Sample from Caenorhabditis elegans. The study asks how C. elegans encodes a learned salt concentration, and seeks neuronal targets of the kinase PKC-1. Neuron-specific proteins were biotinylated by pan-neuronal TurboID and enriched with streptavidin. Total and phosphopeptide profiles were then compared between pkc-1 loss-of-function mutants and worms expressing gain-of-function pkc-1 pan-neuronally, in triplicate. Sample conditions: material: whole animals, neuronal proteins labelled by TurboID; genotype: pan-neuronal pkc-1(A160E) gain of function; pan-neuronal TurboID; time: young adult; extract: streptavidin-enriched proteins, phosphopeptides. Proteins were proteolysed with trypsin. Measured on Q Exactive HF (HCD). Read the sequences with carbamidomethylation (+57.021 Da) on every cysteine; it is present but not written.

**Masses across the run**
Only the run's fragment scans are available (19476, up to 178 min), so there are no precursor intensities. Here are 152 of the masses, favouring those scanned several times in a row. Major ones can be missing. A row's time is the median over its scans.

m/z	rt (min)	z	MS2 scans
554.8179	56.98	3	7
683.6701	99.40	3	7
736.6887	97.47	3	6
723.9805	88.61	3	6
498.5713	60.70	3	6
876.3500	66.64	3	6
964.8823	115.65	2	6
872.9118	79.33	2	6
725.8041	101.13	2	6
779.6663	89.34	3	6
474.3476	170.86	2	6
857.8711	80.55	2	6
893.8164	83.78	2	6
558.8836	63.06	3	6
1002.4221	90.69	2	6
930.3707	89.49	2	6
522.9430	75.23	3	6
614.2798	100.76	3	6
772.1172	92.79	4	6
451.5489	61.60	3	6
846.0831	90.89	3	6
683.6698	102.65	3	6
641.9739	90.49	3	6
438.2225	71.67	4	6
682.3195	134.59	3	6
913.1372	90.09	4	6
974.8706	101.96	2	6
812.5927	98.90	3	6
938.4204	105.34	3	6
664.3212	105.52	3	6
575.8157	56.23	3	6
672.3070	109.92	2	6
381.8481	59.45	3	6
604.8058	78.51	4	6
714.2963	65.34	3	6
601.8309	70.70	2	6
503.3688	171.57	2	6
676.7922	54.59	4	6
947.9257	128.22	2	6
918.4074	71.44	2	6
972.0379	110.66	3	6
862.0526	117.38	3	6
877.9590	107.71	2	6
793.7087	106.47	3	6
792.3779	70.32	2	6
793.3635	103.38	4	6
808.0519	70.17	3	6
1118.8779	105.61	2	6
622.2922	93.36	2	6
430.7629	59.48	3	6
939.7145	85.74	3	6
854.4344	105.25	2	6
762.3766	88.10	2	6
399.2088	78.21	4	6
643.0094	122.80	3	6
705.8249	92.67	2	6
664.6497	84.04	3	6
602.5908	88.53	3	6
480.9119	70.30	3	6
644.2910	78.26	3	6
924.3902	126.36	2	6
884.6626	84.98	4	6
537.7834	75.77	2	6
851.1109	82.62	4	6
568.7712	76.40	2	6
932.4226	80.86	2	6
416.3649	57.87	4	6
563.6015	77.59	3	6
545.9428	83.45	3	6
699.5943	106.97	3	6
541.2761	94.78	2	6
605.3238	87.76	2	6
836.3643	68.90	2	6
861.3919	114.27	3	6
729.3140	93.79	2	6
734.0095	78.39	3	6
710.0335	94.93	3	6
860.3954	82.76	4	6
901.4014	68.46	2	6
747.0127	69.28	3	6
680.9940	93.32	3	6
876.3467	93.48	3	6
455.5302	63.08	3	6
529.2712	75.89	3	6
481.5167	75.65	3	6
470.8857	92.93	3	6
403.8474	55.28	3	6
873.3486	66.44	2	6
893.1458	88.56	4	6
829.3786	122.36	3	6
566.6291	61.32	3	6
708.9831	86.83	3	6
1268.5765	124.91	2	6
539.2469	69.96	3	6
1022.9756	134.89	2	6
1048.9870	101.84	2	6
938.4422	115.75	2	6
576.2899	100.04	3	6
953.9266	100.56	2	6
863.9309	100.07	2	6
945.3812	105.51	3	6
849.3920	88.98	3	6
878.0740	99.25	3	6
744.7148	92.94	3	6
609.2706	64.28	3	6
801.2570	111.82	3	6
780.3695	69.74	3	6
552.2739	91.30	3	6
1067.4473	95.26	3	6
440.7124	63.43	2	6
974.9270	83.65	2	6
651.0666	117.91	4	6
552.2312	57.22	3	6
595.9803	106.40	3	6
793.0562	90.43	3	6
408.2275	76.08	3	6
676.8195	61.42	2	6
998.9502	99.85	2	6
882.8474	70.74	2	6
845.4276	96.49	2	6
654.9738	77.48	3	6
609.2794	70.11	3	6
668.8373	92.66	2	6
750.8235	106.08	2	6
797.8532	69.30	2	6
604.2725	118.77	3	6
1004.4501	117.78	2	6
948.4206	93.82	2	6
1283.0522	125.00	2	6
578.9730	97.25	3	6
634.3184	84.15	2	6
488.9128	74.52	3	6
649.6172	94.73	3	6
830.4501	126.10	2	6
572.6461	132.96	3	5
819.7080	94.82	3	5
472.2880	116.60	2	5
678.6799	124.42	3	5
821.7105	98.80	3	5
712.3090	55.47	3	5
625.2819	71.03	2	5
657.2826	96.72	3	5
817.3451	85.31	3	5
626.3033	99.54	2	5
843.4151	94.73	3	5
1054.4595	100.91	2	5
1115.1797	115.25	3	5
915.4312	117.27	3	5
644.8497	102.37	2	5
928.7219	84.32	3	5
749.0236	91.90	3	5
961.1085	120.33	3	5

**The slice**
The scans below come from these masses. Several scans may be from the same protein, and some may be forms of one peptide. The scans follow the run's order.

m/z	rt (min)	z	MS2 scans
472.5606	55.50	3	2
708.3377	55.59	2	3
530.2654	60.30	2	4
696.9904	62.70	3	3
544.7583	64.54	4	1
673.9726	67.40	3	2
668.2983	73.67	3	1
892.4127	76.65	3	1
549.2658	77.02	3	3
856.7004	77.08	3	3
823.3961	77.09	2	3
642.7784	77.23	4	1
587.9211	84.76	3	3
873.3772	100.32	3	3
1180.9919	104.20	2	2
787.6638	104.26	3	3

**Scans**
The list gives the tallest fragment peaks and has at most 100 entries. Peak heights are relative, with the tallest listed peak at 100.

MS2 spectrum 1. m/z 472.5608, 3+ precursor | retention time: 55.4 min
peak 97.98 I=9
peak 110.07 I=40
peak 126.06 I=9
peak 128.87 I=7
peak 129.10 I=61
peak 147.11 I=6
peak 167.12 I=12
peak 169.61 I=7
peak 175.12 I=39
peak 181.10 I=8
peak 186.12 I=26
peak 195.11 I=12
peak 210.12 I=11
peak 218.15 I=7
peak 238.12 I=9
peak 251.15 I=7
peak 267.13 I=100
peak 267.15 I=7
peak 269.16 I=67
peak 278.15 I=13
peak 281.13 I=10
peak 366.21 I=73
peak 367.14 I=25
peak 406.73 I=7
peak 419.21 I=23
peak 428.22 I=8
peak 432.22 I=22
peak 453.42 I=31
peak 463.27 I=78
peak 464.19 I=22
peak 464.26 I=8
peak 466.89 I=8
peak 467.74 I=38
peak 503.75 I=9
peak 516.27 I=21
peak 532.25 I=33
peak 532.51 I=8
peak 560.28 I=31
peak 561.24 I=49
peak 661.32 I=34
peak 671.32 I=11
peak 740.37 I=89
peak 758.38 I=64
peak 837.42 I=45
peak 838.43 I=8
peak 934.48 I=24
Top candidate: KGT(+79.97)PPPPTQQER
Confidence in the match: probable, 95%
Source protein: WW domain-containing protein (tcer-1, Q95PX7)
Peak annotations:
ion	m/z
int. PP-CO	167.12
y1	175.12
b2	186.12
int. PP	195.11
b3-H3PO4	269.16
b5++	281.13
b4-H3PO4	366.21
b3	367.14
y7-H2O++	419.21
y7++	428.22
y3	432.22
b5-H3PO4	463.27
b4	464.19
precursor-NH3+++	466.89
y8-H2O++	467.74
y9-H2O++	516.27
y4	560.28
b5	561.24
y5	661.32
y6-H2O	740.37
y6	758.38
y7-H2O	837.42
y8-H2O	934.48

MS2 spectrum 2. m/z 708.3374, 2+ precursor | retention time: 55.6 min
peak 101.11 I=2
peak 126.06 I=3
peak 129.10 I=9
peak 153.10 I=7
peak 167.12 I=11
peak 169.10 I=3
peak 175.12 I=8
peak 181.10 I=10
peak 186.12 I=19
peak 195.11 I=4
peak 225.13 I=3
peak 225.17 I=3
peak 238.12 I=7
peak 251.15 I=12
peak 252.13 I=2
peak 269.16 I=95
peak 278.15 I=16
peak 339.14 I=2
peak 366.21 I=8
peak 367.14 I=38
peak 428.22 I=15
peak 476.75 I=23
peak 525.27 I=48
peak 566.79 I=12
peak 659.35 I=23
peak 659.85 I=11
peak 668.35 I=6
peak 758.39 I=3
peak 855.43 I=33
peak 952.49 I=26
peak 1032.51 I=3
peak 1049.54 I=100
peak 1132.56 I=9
The same neutral mass as scan 1, in a different charge state and at about the same time. Shared peaks include scan 1's b2, b3, y1, y6 and y7++.
Top candidate: KGT(+79.97)PPPPTQQER
Confidence in the match: confident, 99%
Source protein: WW domain-containing protein (tcer-1, Q95PX7)
Peak annotations:
ion	m/z
a1	101.11
int. PP-CO	167.12
b2-NH3	169.10
y1	175.12
b2	186.12
int. PP	195.11
b3-H3PO4	269.16
a3	339.14
b4-H3PO4	366.21
b3	367.14
y7++	428.22
y8++	476.75
y9++	525.27
y10-H3PO4++	566.79
precursor-H3PO4++	659.35
y6	758.39
y7	855.43
y8	952.49
y9-NH3	1032.51
y9	1049.54
y10-H3PO4	1132.56

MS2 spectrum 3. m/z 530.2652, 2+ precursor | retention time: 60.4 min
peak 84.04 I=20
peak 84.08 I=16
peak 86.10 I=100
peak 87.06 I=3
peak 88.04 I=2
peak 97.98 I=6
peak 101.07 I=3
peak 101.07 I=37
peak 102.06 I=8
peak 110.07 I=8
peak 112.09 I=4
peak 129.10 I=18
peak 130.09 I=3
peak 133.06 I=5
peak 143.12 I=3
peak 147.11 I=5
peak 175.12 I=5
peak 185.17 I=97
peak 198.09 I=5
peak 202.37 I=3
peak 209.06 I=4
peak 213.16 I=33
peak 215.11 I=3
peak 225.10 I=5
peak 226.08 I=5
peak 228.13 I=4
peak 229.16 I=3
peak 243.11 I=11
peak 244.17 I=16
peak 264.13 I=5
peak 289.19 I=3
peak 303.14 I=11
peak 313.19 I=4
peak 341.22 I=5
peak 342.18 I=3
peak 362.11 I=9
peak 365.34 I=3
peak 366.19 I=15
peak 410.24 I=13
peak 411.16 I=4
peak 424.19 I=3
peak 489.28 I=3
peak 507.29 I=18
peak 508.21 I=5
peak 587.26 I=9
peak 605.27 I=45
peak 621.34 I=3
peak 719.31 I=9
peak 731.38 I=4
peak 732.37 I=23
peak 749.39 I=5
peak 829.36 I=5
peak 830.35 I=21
Top candidate: LVQNPPS(+79.97)PK
Confidence in the match: confident, 99%
Source protein: WW domain-containing protein (tcer-1, Q95PX7)
Peak annotations:
ion	m/z
imm. Q-NH3	84.04
imm. K-NH3	84.08
imm. L/I	86.10
imm. N	87.06
imm. Q	101.07
y1-H2O	129.10
y1-NH3	130.09
y1	147.11
a2	185.17
b2	213.16
int. QN-CO	215.11
int. VQ	228.13
int. QN	243.11
y2	244.17
y5++	303.14
y3-H3PO4	313.19
b3	341.22
int. VQN	342.18
int. PPS(+79.97)	362.11
y4-H3PO4	410.24
y3	411.16
y7++	424.19
y5-H3PO4	507.29
y4	508.21
y5-H2O	587.26
y5	605.27
y6-H3PO4	621.34
y6	719.31
y7-H3PO4	749.39
y7-H2O	829.36
y7-NH3	830.35

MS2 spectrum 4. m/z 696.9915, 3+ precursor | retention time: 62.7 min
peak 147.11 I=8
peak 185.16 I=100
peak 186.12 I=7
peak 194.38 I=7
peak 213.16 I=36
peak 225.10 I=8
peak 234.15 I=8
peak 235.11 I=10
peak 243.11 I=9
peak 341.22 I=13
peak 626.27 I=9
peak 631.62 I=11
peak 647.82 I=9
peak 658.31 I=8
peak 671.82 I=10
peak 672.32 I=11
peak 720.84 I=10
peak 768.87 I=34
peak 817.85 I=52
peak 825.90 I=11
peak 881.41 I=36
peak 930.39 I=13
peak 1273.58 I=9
Against scan 3, this peptide measures about 1029.44 Da heavier. Recurring here: that scan's b2, b3 and y1. Shifted by that mass, divided by the ion's charge: scan 3's y5++ to 817.85 (y14++ here).
Top candidate: LVQNPPS(+79.97)PKAEEENNQSK
Confidence in the match: probable, 85%
Source protein: WW domain-containing protein (tcer-1, Q95PX7)
Peak annotations:
ion	m/z
y1	147.11
a2	185.16
b2	213.16
y2	234.15
int. QN	243.11
b3	341.22
y16+++	626.27
y12-H3PO4++	671.82
y12-H3PO4++ iso1	672.32
y14-H3PO4++	768.87
y14++	817.85
y15-H3PO4++	825.90
y16-NH3++	930.39

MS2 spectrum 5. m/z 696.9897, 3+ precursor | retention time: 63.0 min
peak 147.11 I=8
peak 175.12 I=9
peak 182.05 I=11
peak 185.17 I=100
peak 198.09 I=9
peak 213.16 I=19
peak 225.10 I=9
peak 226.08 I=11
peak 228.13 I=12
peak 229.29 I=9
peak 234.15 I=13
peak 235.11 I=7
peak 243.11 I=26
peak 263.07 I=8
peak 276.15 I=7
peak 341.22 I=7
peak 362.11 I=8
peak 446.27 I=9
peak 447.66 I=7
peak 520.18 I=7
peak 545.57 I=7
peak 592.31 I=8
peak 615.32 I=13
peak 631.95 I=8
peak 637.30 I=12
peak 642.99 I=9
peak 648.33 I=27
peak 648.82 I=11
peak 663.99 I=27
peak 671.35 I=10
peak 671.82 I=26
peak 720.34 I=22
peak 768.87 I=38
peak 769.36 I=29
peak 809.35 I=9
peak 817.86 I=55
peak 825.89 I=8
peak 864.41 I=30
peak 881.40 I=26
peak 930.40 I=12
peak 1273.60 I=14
Same precursor as scan 4 and at about the same time. Recurring here: scan 4's b2, b3, y1, y2 and y14++.
Top candidate: LVQNPPS(+79.97)PKAEEENNQSK
Confidence in the match: probable, 90%
Source protein: WW domain-containing protein (tcer-1, Q95PX7)
Peak annotations:
ion	m/z
y1	147.11
a2	185.17
b2	213.16
int. VQ	228.13
y2	234.15
int. QN	243.11
b3	341.22
int. PPS(+79.97)	362.11
y11++	637.30
y12-H3PO4++	671.82
y13-H3PO4++	720.34
y14-H3PO4++	768.87
y14-NH3++	809.35
y14++	817.86
y15-H3PO4++	825.89
y16-NH3++	930.40
y11	1273.60

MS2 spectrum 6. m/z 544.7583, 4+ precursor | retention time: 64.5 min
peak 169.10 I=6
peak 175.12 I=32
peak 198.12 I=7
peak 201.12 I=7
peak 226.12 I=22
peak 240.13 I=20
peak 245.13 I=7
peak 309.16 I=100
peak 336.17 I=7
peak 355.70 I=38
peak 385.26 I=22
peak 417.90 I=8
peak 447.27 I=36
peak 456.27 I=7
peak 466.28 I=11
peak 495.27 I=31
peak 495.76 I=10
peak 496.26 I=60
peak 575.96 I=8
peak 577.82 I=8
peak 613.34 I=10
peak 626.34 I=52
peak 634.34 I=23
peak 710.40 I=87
Top candidate: QGS(+79.97)VDDDKPSTQKPFYKR
Confidence in the match: probable, 90%
Source protein: RNA-directed RNA polymerase (rrf-2, G5EFA8)
Peak annotations:
ion	m/z
y1	175.12
y5++	355.70
y10+++	417.90
y3	466.28
y9++	577.82
y4	613.34
y10++	626.34
y5	710.40

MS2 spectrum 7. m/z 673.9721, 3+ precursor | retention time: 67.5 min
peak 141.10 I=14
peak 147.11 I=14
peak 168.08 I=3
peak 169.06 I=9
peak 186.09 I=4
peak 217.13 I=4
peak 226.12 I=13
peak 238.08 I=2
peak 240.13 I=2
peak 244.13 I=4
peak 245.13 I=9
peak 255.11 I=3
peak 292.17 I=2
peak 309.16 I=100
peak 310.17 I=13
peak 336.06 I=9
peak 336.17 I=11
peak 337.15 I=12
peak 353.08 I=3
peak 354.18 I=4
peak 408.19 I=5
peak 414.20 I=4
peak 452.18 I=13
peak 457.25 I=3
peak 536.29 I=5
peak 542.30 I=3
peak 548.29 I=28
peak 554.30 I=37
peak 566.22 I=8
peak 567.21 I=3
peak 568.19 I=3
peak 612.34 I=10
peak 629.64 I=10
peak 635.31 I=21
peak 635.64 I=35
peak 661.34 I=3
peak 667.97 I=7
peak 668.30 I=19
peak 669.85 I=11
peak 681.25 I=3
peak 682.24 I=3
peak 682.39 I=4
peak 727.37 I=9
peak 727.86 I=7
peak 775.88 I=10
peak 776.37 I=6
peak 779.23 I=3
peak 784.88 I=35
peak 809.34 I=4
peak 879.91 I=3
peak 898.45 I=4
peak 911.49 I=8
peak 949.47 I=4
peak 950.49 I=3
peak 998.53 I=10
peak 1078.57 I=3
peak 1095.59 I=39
Against scan 6, the neutral mass is about 156.11 Da lighter. Shifted by that mass, divided by the ion's charge: that scan's y3 to 310.17 (y2 here), y4 to 457.25 (y3 here), y5 to 554.30 (y4 here), y10++ to 548.29 (y9++ here).
Top candidate: QGS(+79.97)VDDDKPSTQKPFYK
Confidence in the match: confident, 99%
Source protein: RNA-directed RNA polymerase (rrf-2, G5EFA8)
Peak annotations:
ion	m/z
y1	147.11
b2-H2O	168.08
b2-NH3	169.06
b2	186.09
int. PF-CO	217.13
int. DK	244.13
int. PF	245.13
b3-H3PO4	255.11
y2-H2O	292.17
y2	310.17
b3-NH3	336.06
b3	353.08
b4-H3PO4	354.18
int. PFY	408.19
int. PSTQ	414.20
y3	457.25
y4-H2O	536.29
int. PSTQK	542.30
y9++	548.29
y4	554.30
y10++	612.34
y11-NH3++	661.34
precursor-H2O+++	667.97
precursor-NH3+++	668.30
y11++	669.85
y5	682.39
y12++	727.37
y13-H2O++	775.88
y13-NH3++	776.37
b7-H2O	779.23
y13++	784.88
y7	911.49
y8	998.53
y9	1095.59

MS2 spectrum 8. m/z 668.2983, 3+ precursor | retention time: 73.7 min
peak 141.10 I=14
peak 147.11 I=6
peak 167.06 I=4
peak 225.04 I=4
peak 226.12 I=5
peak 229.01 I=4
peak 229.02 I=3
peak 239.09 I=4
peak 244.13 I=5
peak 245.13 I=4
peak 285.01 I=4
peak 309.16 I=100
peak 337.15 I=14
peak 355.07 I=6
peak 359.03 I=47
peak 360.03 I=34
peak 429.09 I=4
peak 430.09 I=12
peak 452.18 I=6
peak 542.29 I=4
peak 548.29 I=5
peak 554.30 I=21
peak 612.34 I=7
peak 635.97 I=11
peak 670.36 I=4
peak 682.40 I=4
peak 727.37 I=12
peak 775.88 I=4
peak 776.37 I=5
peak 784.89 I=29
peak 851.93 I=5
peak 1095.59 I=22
Against scan 7, this peptide measures about 17.02 Da lighter. Recurring here: that scan's y1, y4, y5, y9, y9++, y10++, y12++ and y13++.
Top candidate: (-17.03)-QGS(+79.97)VDDDKPSTQKPFYK
Confidence in the match: probable, 90%
Source protein: RNA-directed RNA polymerase (rrf-2, G5EFA8)
Peak annotations:
ion	m/z
y1	147.11
b4-H3PO4	337.15
b5-H3PO4	452.18
int. PSTQK	542.29
y9++	548.29
y4	554.30
y10++	612.34
y5	682.40
y12++	727.37
y13-H2O++	775.88
y13-NH3++	776.37
y13++	784.89
y9	1095.59

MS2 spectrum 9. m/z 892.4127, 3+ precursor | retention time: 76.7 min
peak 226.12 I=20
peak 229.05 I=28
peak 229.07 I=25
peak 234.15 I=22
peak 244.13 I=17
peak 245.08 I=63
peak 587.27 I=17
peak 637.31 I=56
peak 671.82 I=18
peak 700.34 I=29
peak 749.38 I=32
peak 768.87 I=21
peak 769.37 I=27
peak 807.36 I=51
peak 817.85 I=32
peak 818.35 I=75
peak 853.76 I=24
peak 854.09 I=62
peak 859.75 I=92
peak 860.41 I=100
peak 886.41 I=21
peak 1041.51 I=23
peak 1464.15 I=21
Against scan 5, the neutral mass is about 586.27 Da heavier. The peaks in common include that scan's y2, y11++ and y14++.
Top candidate: EDVDKLVQNPPS(+79.97)PKAEEENNQSK
Confidence in the match: probable, 90%
Source protein: WW domain-containing protein (tcer-1, Q95PX7)
Peak annotations:
ion	m/z
y2	234.15
int. DK	244.13
b2	245.08
b5	587.27
y11++	637.31
y12-H3PO4++	671.82
b6	700.34
y14-H3PO4++	768.87
y14-H3PO4++ iso1	769.37
y14++	817.85
precursor-H3PO4+++	859.75
precursor-H2O+++	886.41
b9	1041.51

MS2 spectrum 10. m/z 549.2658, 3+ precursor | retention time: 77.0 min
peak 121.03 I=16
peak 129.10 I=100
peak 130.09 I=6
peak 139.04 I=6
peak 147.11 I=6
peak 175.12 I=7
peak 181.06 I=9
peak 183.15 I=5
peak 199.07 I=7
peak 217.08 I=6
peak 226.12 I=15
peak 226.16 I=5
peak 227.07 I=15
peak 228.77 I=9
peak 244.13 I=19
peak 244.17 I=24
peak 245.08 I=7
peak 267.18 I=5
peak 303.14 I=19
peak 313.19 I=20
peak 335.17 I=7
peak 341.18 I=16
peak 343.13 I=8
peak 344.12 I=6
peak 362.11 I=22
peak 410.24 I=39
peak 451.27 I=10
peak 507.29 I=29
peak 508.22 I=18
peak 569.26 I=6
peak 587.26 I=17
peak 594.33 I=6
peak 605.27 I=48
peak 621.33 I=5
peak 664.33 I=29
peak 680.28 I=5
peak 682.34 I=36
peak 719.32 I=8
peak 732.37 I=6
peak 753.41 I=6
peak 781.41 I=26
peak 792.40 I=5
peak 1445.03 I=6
Relative to scan 3, the neutral mass is about 586.26 Da heavier. Shared peaks include scan 3's y1, y2, y4, y5, y5++ and y6.
Top candidate: EDVDKLVQNPPS(+79.97)PK
Confidence in the match: confident, 99%
Source protein: WW domain-containing protein (tcer-1, Q95PX7)
Peak annotations:
ion	m/z
y1-H2O	129.10
y1-NH3	130.09
y1	147.11
a2	217.08
y2-H2O	226.16
b2-H2O	227.07
int. DK	244.13
y2	244.17
b2	245.08
y5++	303.14
y3-H3PO4	313.19
int. PPS(+79.97)	362.11
y4-H3PO4	410.24
y5-H3PO4	507.29
y4	508.22
b5-H2O	569.26
b5	587.26
y5	605.27
y6-H3PO4	621.33
b6-H2O	682.34
y6	719.32
b7-H2O	781.41

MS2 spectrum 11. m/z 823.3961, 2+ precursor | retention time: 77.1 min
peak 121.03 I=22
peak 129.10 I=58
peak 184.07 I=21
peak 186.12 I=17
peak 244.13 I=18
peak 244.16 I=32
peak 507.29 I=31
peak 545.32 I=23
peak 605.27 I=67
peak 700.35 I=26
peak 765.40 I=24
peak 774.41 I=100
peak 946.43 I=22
Top candidate: EDVDKLVQNPPS(+79.97)PK
Confidence in the match: probable, 90%
Source protein: WW domain-containing protein (tcer-1, Q95PX7)
Peak annotations:
ion	m/z
y1-H2O	129.10
int. DK	244.13
y2	244.16
y5-H3PO4	507.29
y10-H3PO4++	545.32
y5	605.27
b6	700.35
precursor-H3PO4++	774.41
y8	946.43

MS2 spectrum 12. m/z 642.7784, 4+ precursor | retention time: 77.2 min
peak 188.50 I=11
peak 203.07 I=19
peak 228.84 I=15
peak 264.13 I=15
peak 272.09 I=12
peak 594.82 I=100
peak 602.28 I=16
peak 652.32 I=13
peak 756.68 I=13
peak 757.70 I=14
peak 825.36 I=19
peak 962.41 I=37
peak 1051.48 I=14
Top candidate: SDS(+79.97)PPHTDVSYVQLHSSDGTGSSK
Confidence in the match: likely, 75%
Source protein: Protein sax-3 (sax-3, G5EBF1), if the peptide is right
Peak annotations:
ion	m/z
b2	203.07
b3-H3PO4	272.09
y12++	602.28
y9	825.36
y10	962.41
y20++	1051.48

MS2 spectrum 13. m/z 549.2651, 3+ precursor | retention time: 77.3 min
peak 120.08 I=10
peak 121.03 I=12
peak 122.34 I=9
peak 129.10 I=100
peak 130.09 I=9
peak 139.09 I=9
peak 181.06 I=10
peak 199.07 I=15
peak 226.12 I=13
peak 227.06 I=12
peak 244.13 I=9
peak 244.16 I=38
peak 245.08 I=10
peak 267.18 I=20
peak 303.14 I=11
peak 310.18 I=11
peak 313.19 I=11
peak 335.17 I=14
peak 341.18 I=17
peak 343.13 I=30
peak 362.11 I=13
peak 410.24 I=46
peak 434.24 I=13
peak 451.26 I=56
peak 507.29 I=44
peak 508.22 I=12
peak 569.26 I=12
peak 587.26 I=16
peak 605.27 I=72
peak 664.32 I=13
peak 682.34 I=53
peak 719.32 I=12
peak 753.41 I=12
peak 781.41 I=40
Same precursor as scan 10 and at about the same time. The peaks in common include that scan's b2, y2, y4, y5, y5++ and y6.
Top candidate: EDVDKLVQNPPS(+79.97)PK
Confidence in the match: confident, 99%
Source protein: WW domain-containing protein (tcer-1, Q95PX7)
Peak annotations:
ion	m/z
y1-H2O	129.10
y1-NH3	130.09
b2-H2O	227.06
int. DK	244.13
y2	244.16
b2	245.08
y5++	303.14
y3-H3PO4	313.19
int. PPS(+79.97)	362.11
y4-H3PO4	410.24
y5-H3PO4	507.29
y4	508.22
b5-H2O	569.26
y5	605.27
b6-H2O	682.34
y6	719.32
b7-H2O	781.41

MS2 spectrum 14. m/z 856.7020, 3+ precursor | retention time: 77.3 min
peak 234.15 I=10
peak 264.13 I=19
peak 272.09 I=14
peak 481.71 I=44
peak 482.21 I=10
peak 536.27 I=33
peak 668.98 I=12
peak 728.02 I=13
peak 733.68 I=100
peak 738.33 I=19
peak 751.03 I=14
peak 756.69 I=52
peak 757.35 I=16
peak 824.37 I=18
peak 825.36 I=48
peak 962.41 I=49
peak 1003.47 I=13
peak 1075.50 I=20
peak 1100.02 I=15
Top candidate: SDS(+79.97)PPHTDVSYVQLHSSDGTGSSK
Confidence in the match: likely, 75%
Other candidates: S(+79.97)DSPPHTDVSYVQLHSSDGTGSSK - unlikely, 15%
Source protein: Protein sax-3 (sax-3, G5EBF1)
Peak annotations under the best match:
ion	m/z
y2	234.15
b3-H3PO4	272.09
y10++	481.71
y6	536.27
y21+++	733.68
y8	738.33
y9	825.36
y10	962.41
y11	1075.50
y21++	1100.02

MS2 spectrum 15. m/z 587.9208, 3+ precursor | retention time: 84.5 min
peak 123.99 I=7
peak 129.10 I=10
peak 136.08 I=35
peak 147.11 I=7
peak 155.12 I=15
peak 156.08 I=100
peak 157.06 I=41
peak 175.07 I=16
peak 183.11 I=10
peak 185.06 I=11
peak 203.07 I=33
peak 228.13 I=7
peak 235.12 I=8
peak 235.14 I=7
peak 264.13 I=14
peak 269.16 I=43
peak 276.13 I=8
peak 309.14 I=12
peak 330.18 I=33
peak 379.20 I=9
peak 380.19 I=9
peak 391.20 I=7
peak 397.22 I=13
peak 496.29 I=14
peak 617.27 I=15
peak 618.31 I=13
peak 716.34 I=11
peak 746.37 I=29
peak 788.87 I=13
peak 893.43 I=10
Top candidate: SDS(+79.97)PPHTDVSYVQLH
Confidence in the match: likely, 80%
Other candidates: SDSPPHT(+79.97)DVSYVQLH - unlikely, 15%
Source protein: Protein sax-3 (sax-3, G5EBF1)
Peak annotations under the best match:
ion	m/z
imm. Y	136.08
y1	156.08
a2	175.07
b2-H2O	185.06
b2	203.07
int. VQ	228.13
int. PH	235.12
y2	269.16
y5++	330.18
y3-NH3	380.19
int. YVQ	391.20
y3	397.22
y4	496.29
y6	746.37
y14-H3PO4++	788.87

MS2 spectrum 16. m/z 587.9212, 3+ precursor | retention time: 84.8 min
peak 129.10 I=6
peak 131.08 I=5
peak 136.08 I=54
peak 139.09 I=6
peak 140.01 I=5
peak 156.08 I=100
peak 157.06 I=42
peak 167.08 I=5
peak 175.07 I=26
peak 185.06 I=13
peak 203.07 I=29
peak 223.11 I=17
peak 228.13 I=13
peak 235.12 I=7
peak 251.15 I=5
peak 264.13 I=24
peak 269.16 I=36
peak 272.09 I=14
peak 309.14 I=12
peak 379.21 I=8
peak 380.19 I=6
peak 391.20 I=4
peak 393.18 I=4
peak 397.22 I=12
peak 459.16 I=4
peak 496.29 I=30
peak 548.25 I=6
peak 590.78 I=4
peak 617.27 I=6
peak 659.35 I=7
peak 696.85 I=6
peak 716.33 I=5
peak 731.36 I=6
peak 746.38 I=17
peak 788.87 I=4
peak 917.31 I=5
Top candidate: SDS(+79.97)PPHTDVSYVQLH
Confidence in the match: confident, 98%
Source protein: Protein sax-3 (sax-3, G5EBF1)
Peak annotations:
ion	m/z
imm. Y	136.08
y1	156.08
a2	175.07
b2-H2O	185.06
b2	203.07
int. VQ	228.13
int. PH	235.12
y2-H2O	251.15
y2	269.16
b3-H3PO4	272.09
y3-H2O	379.21
y3-NH3	380.19
int. YVQ	391.20
y3	397.22
b8++	459.16
y4	496.29
int. PPHTD	548.25
y10-H2O++	590.78
y5	659.35
y12++	696.85
y13-H3PO4++	731.36
y6	746.38
y14-H3PO4++	788.87
b8	917.31

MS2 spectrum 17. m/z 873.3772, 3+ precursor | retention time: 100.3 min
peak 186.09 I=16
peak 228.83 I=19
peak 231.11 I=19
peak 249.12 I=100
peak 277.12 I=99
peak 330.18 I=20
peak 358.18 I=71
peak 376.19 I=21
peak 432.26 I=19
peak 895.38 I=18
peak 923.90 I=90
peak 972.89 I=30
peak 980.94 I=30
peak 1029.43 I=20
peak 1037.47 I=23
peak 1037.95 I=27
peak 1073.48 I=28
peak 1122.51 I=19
Top candidate: EFVANLGDETAS(+79.97)DIEEEQEREK
Confidence in the match: possible, 60%
Other candidates: EFVANLGDET(+79.97)ASDIEEEQEREK - unlikely, 25%
Source protein: WW domain-containing protein (tcer-1, Q95PX7)
Peak annotations under the best match:
ion	m/z
int. AN	186.09
a2	249.12
b2	277.12
b3-H2O	358.18
b3	376.19
y3	432.26
y16-H3PO4++	923.90
y16++	972.89
y17++	1029.43
y18-H3PO4++	1037.47

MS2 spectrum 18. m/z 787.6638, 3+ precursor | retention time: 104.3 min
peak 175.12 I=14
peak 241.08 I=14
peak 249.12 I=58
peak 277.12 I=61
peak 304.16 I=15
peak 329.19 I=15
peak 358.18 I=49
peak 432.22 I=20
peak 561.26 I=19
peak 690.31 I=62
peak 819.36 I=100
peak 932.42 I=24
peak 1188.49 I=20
Top candidate: EFVANLGDETAS(+79.97)DIEEEQER
Confidence in the match: likely, 65%
Other candidates: EFVANLGDET(+79.97)ASDIEEEQER - unlikely, 25%
Source protein: WW domain-containing protein (tcer-1, Q95PX7)
Peak annotations under the best match:
ion	m/z
y1	175.12
a2	249.12
b2	277.12
y2	304.16
b3-H2O	358.18
y3	432.22
b5	561.26
y5	690.31
y6	819.36

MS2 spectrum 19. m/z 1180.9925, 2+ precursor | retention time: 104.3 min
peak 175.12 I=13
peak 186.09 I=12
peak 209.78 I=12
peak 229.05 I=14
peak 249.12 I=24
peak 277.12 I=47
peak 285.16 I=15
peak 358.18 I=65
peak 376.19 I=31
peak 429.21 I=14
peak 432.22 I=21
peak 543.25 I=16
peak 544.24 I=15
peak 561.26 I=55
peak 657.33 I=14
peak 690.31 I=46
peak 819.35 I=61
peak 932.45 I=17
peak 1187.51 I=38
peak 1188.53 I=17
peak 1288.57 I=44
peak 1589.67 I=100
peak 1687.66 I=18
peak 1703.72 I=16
Top candidate: EFVANLGDETAS(+79.97)DIEEEQER
Confidence in the match: confident, 98%
Source protein: WW domain-containing protein (tcer-1, Q95PX7)
Peak annotations:
ion	m/z
y1	175.12
int. AN	186.09
a2	249.12
b2	277.12
int. VAN	285.16
b3-H2O	358.18
b3	376.19
b4-H2O	429.21
y3	432.22
b5-H2O	543.25
b5-NH3	544.24
b5	561.26
b6-NH3	657.33
y5	690.31
y6	819.35
y10-H3PO4	1187.51
y11-H3PO4	1288.57
y14-H3PO4	1589.67
y14	1687.66

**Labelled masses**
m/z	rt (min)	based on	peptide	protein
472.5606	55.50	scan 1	KGT(+79.97)PPPPTQQER	tcer-1
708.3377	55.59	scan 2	KGT(+79.97)PPPPTQQER	tcer-1
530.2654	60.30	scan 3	LVQNPPS(+79.97)PK	tcer-1
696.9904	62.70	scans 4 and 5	LVQNPPS(+79.97)PKAEEENNQSK	tcer-1
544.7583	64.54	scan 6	QGS(+79.97)VDDDKPSTQKPFYKR	rrf-2
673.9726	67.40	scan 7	QGS(+79.97)VDDDKPSTQKPFYK	rrf-2
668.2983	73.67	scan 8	(-17.03)-QGS(+79.97)VDDDKPSTQKPFYK	rrf-2
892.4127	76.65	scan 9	EDVDKLVQNPPS(+79.97)PKAEEENNQSK	tcer-1
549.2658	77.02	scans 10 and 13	EDVDKLVQNPPS(+79.97)PK	tcer-1
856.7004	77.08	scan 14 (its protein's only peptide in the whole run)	SDS(+79.97)PPHTDVSYVQLHSSDGTGSSK (site uncertain)	sax-3 (rests on one peptide)
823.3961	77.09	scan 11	EDVDKLVQNPPS(+79.97)PK	tcer-1
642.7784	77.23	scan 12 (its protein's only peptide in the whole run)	SDS(+79.97)PPHTDVSYVQLHSSDGTGSSK (uncertain)	sax-3, if the peptide is right (rests on one peptide)
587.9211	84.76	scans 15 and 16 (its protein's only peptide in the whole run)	SDS(+79.97)PPHTDVSYVQLH	sax-3 (rests on one peptide)
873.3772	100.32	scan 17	EFVANLGDETAS(+79.97)DIEEEQEREK (site uncertain)	tcer-1
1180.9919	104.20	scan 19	EFVANLGDETAS(+79.97)DIEEEQER	tcer-1
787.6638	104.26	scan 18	EFVANLGDETAS(+79.97)DIEEEQER (site uncertain)	tcer-1

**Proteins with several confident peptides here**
- Scans 1, 2, 3, 4, 5, 9, 10, 11, 13, 17, 18 and 19: 7 peptides of WW domain-containing protein (tcer-1, Q95PX7). These scans cover residues 382-404, 655-676 and 898-909 of its 914 residues.
- Scans 6, 7 and 8: 2 peptides of RNA-directed RNA polymerase (rrf-2, G5EFA8). These scans cover residues 217-234 of its 1579 residues.
- Scans 14, 15 and 16: 2 peptides of Protein sax-3 (sax-3, G5EBF1). These scans cover residues 1084-1107 of its 1273 residues. Scan 12 may belong here too.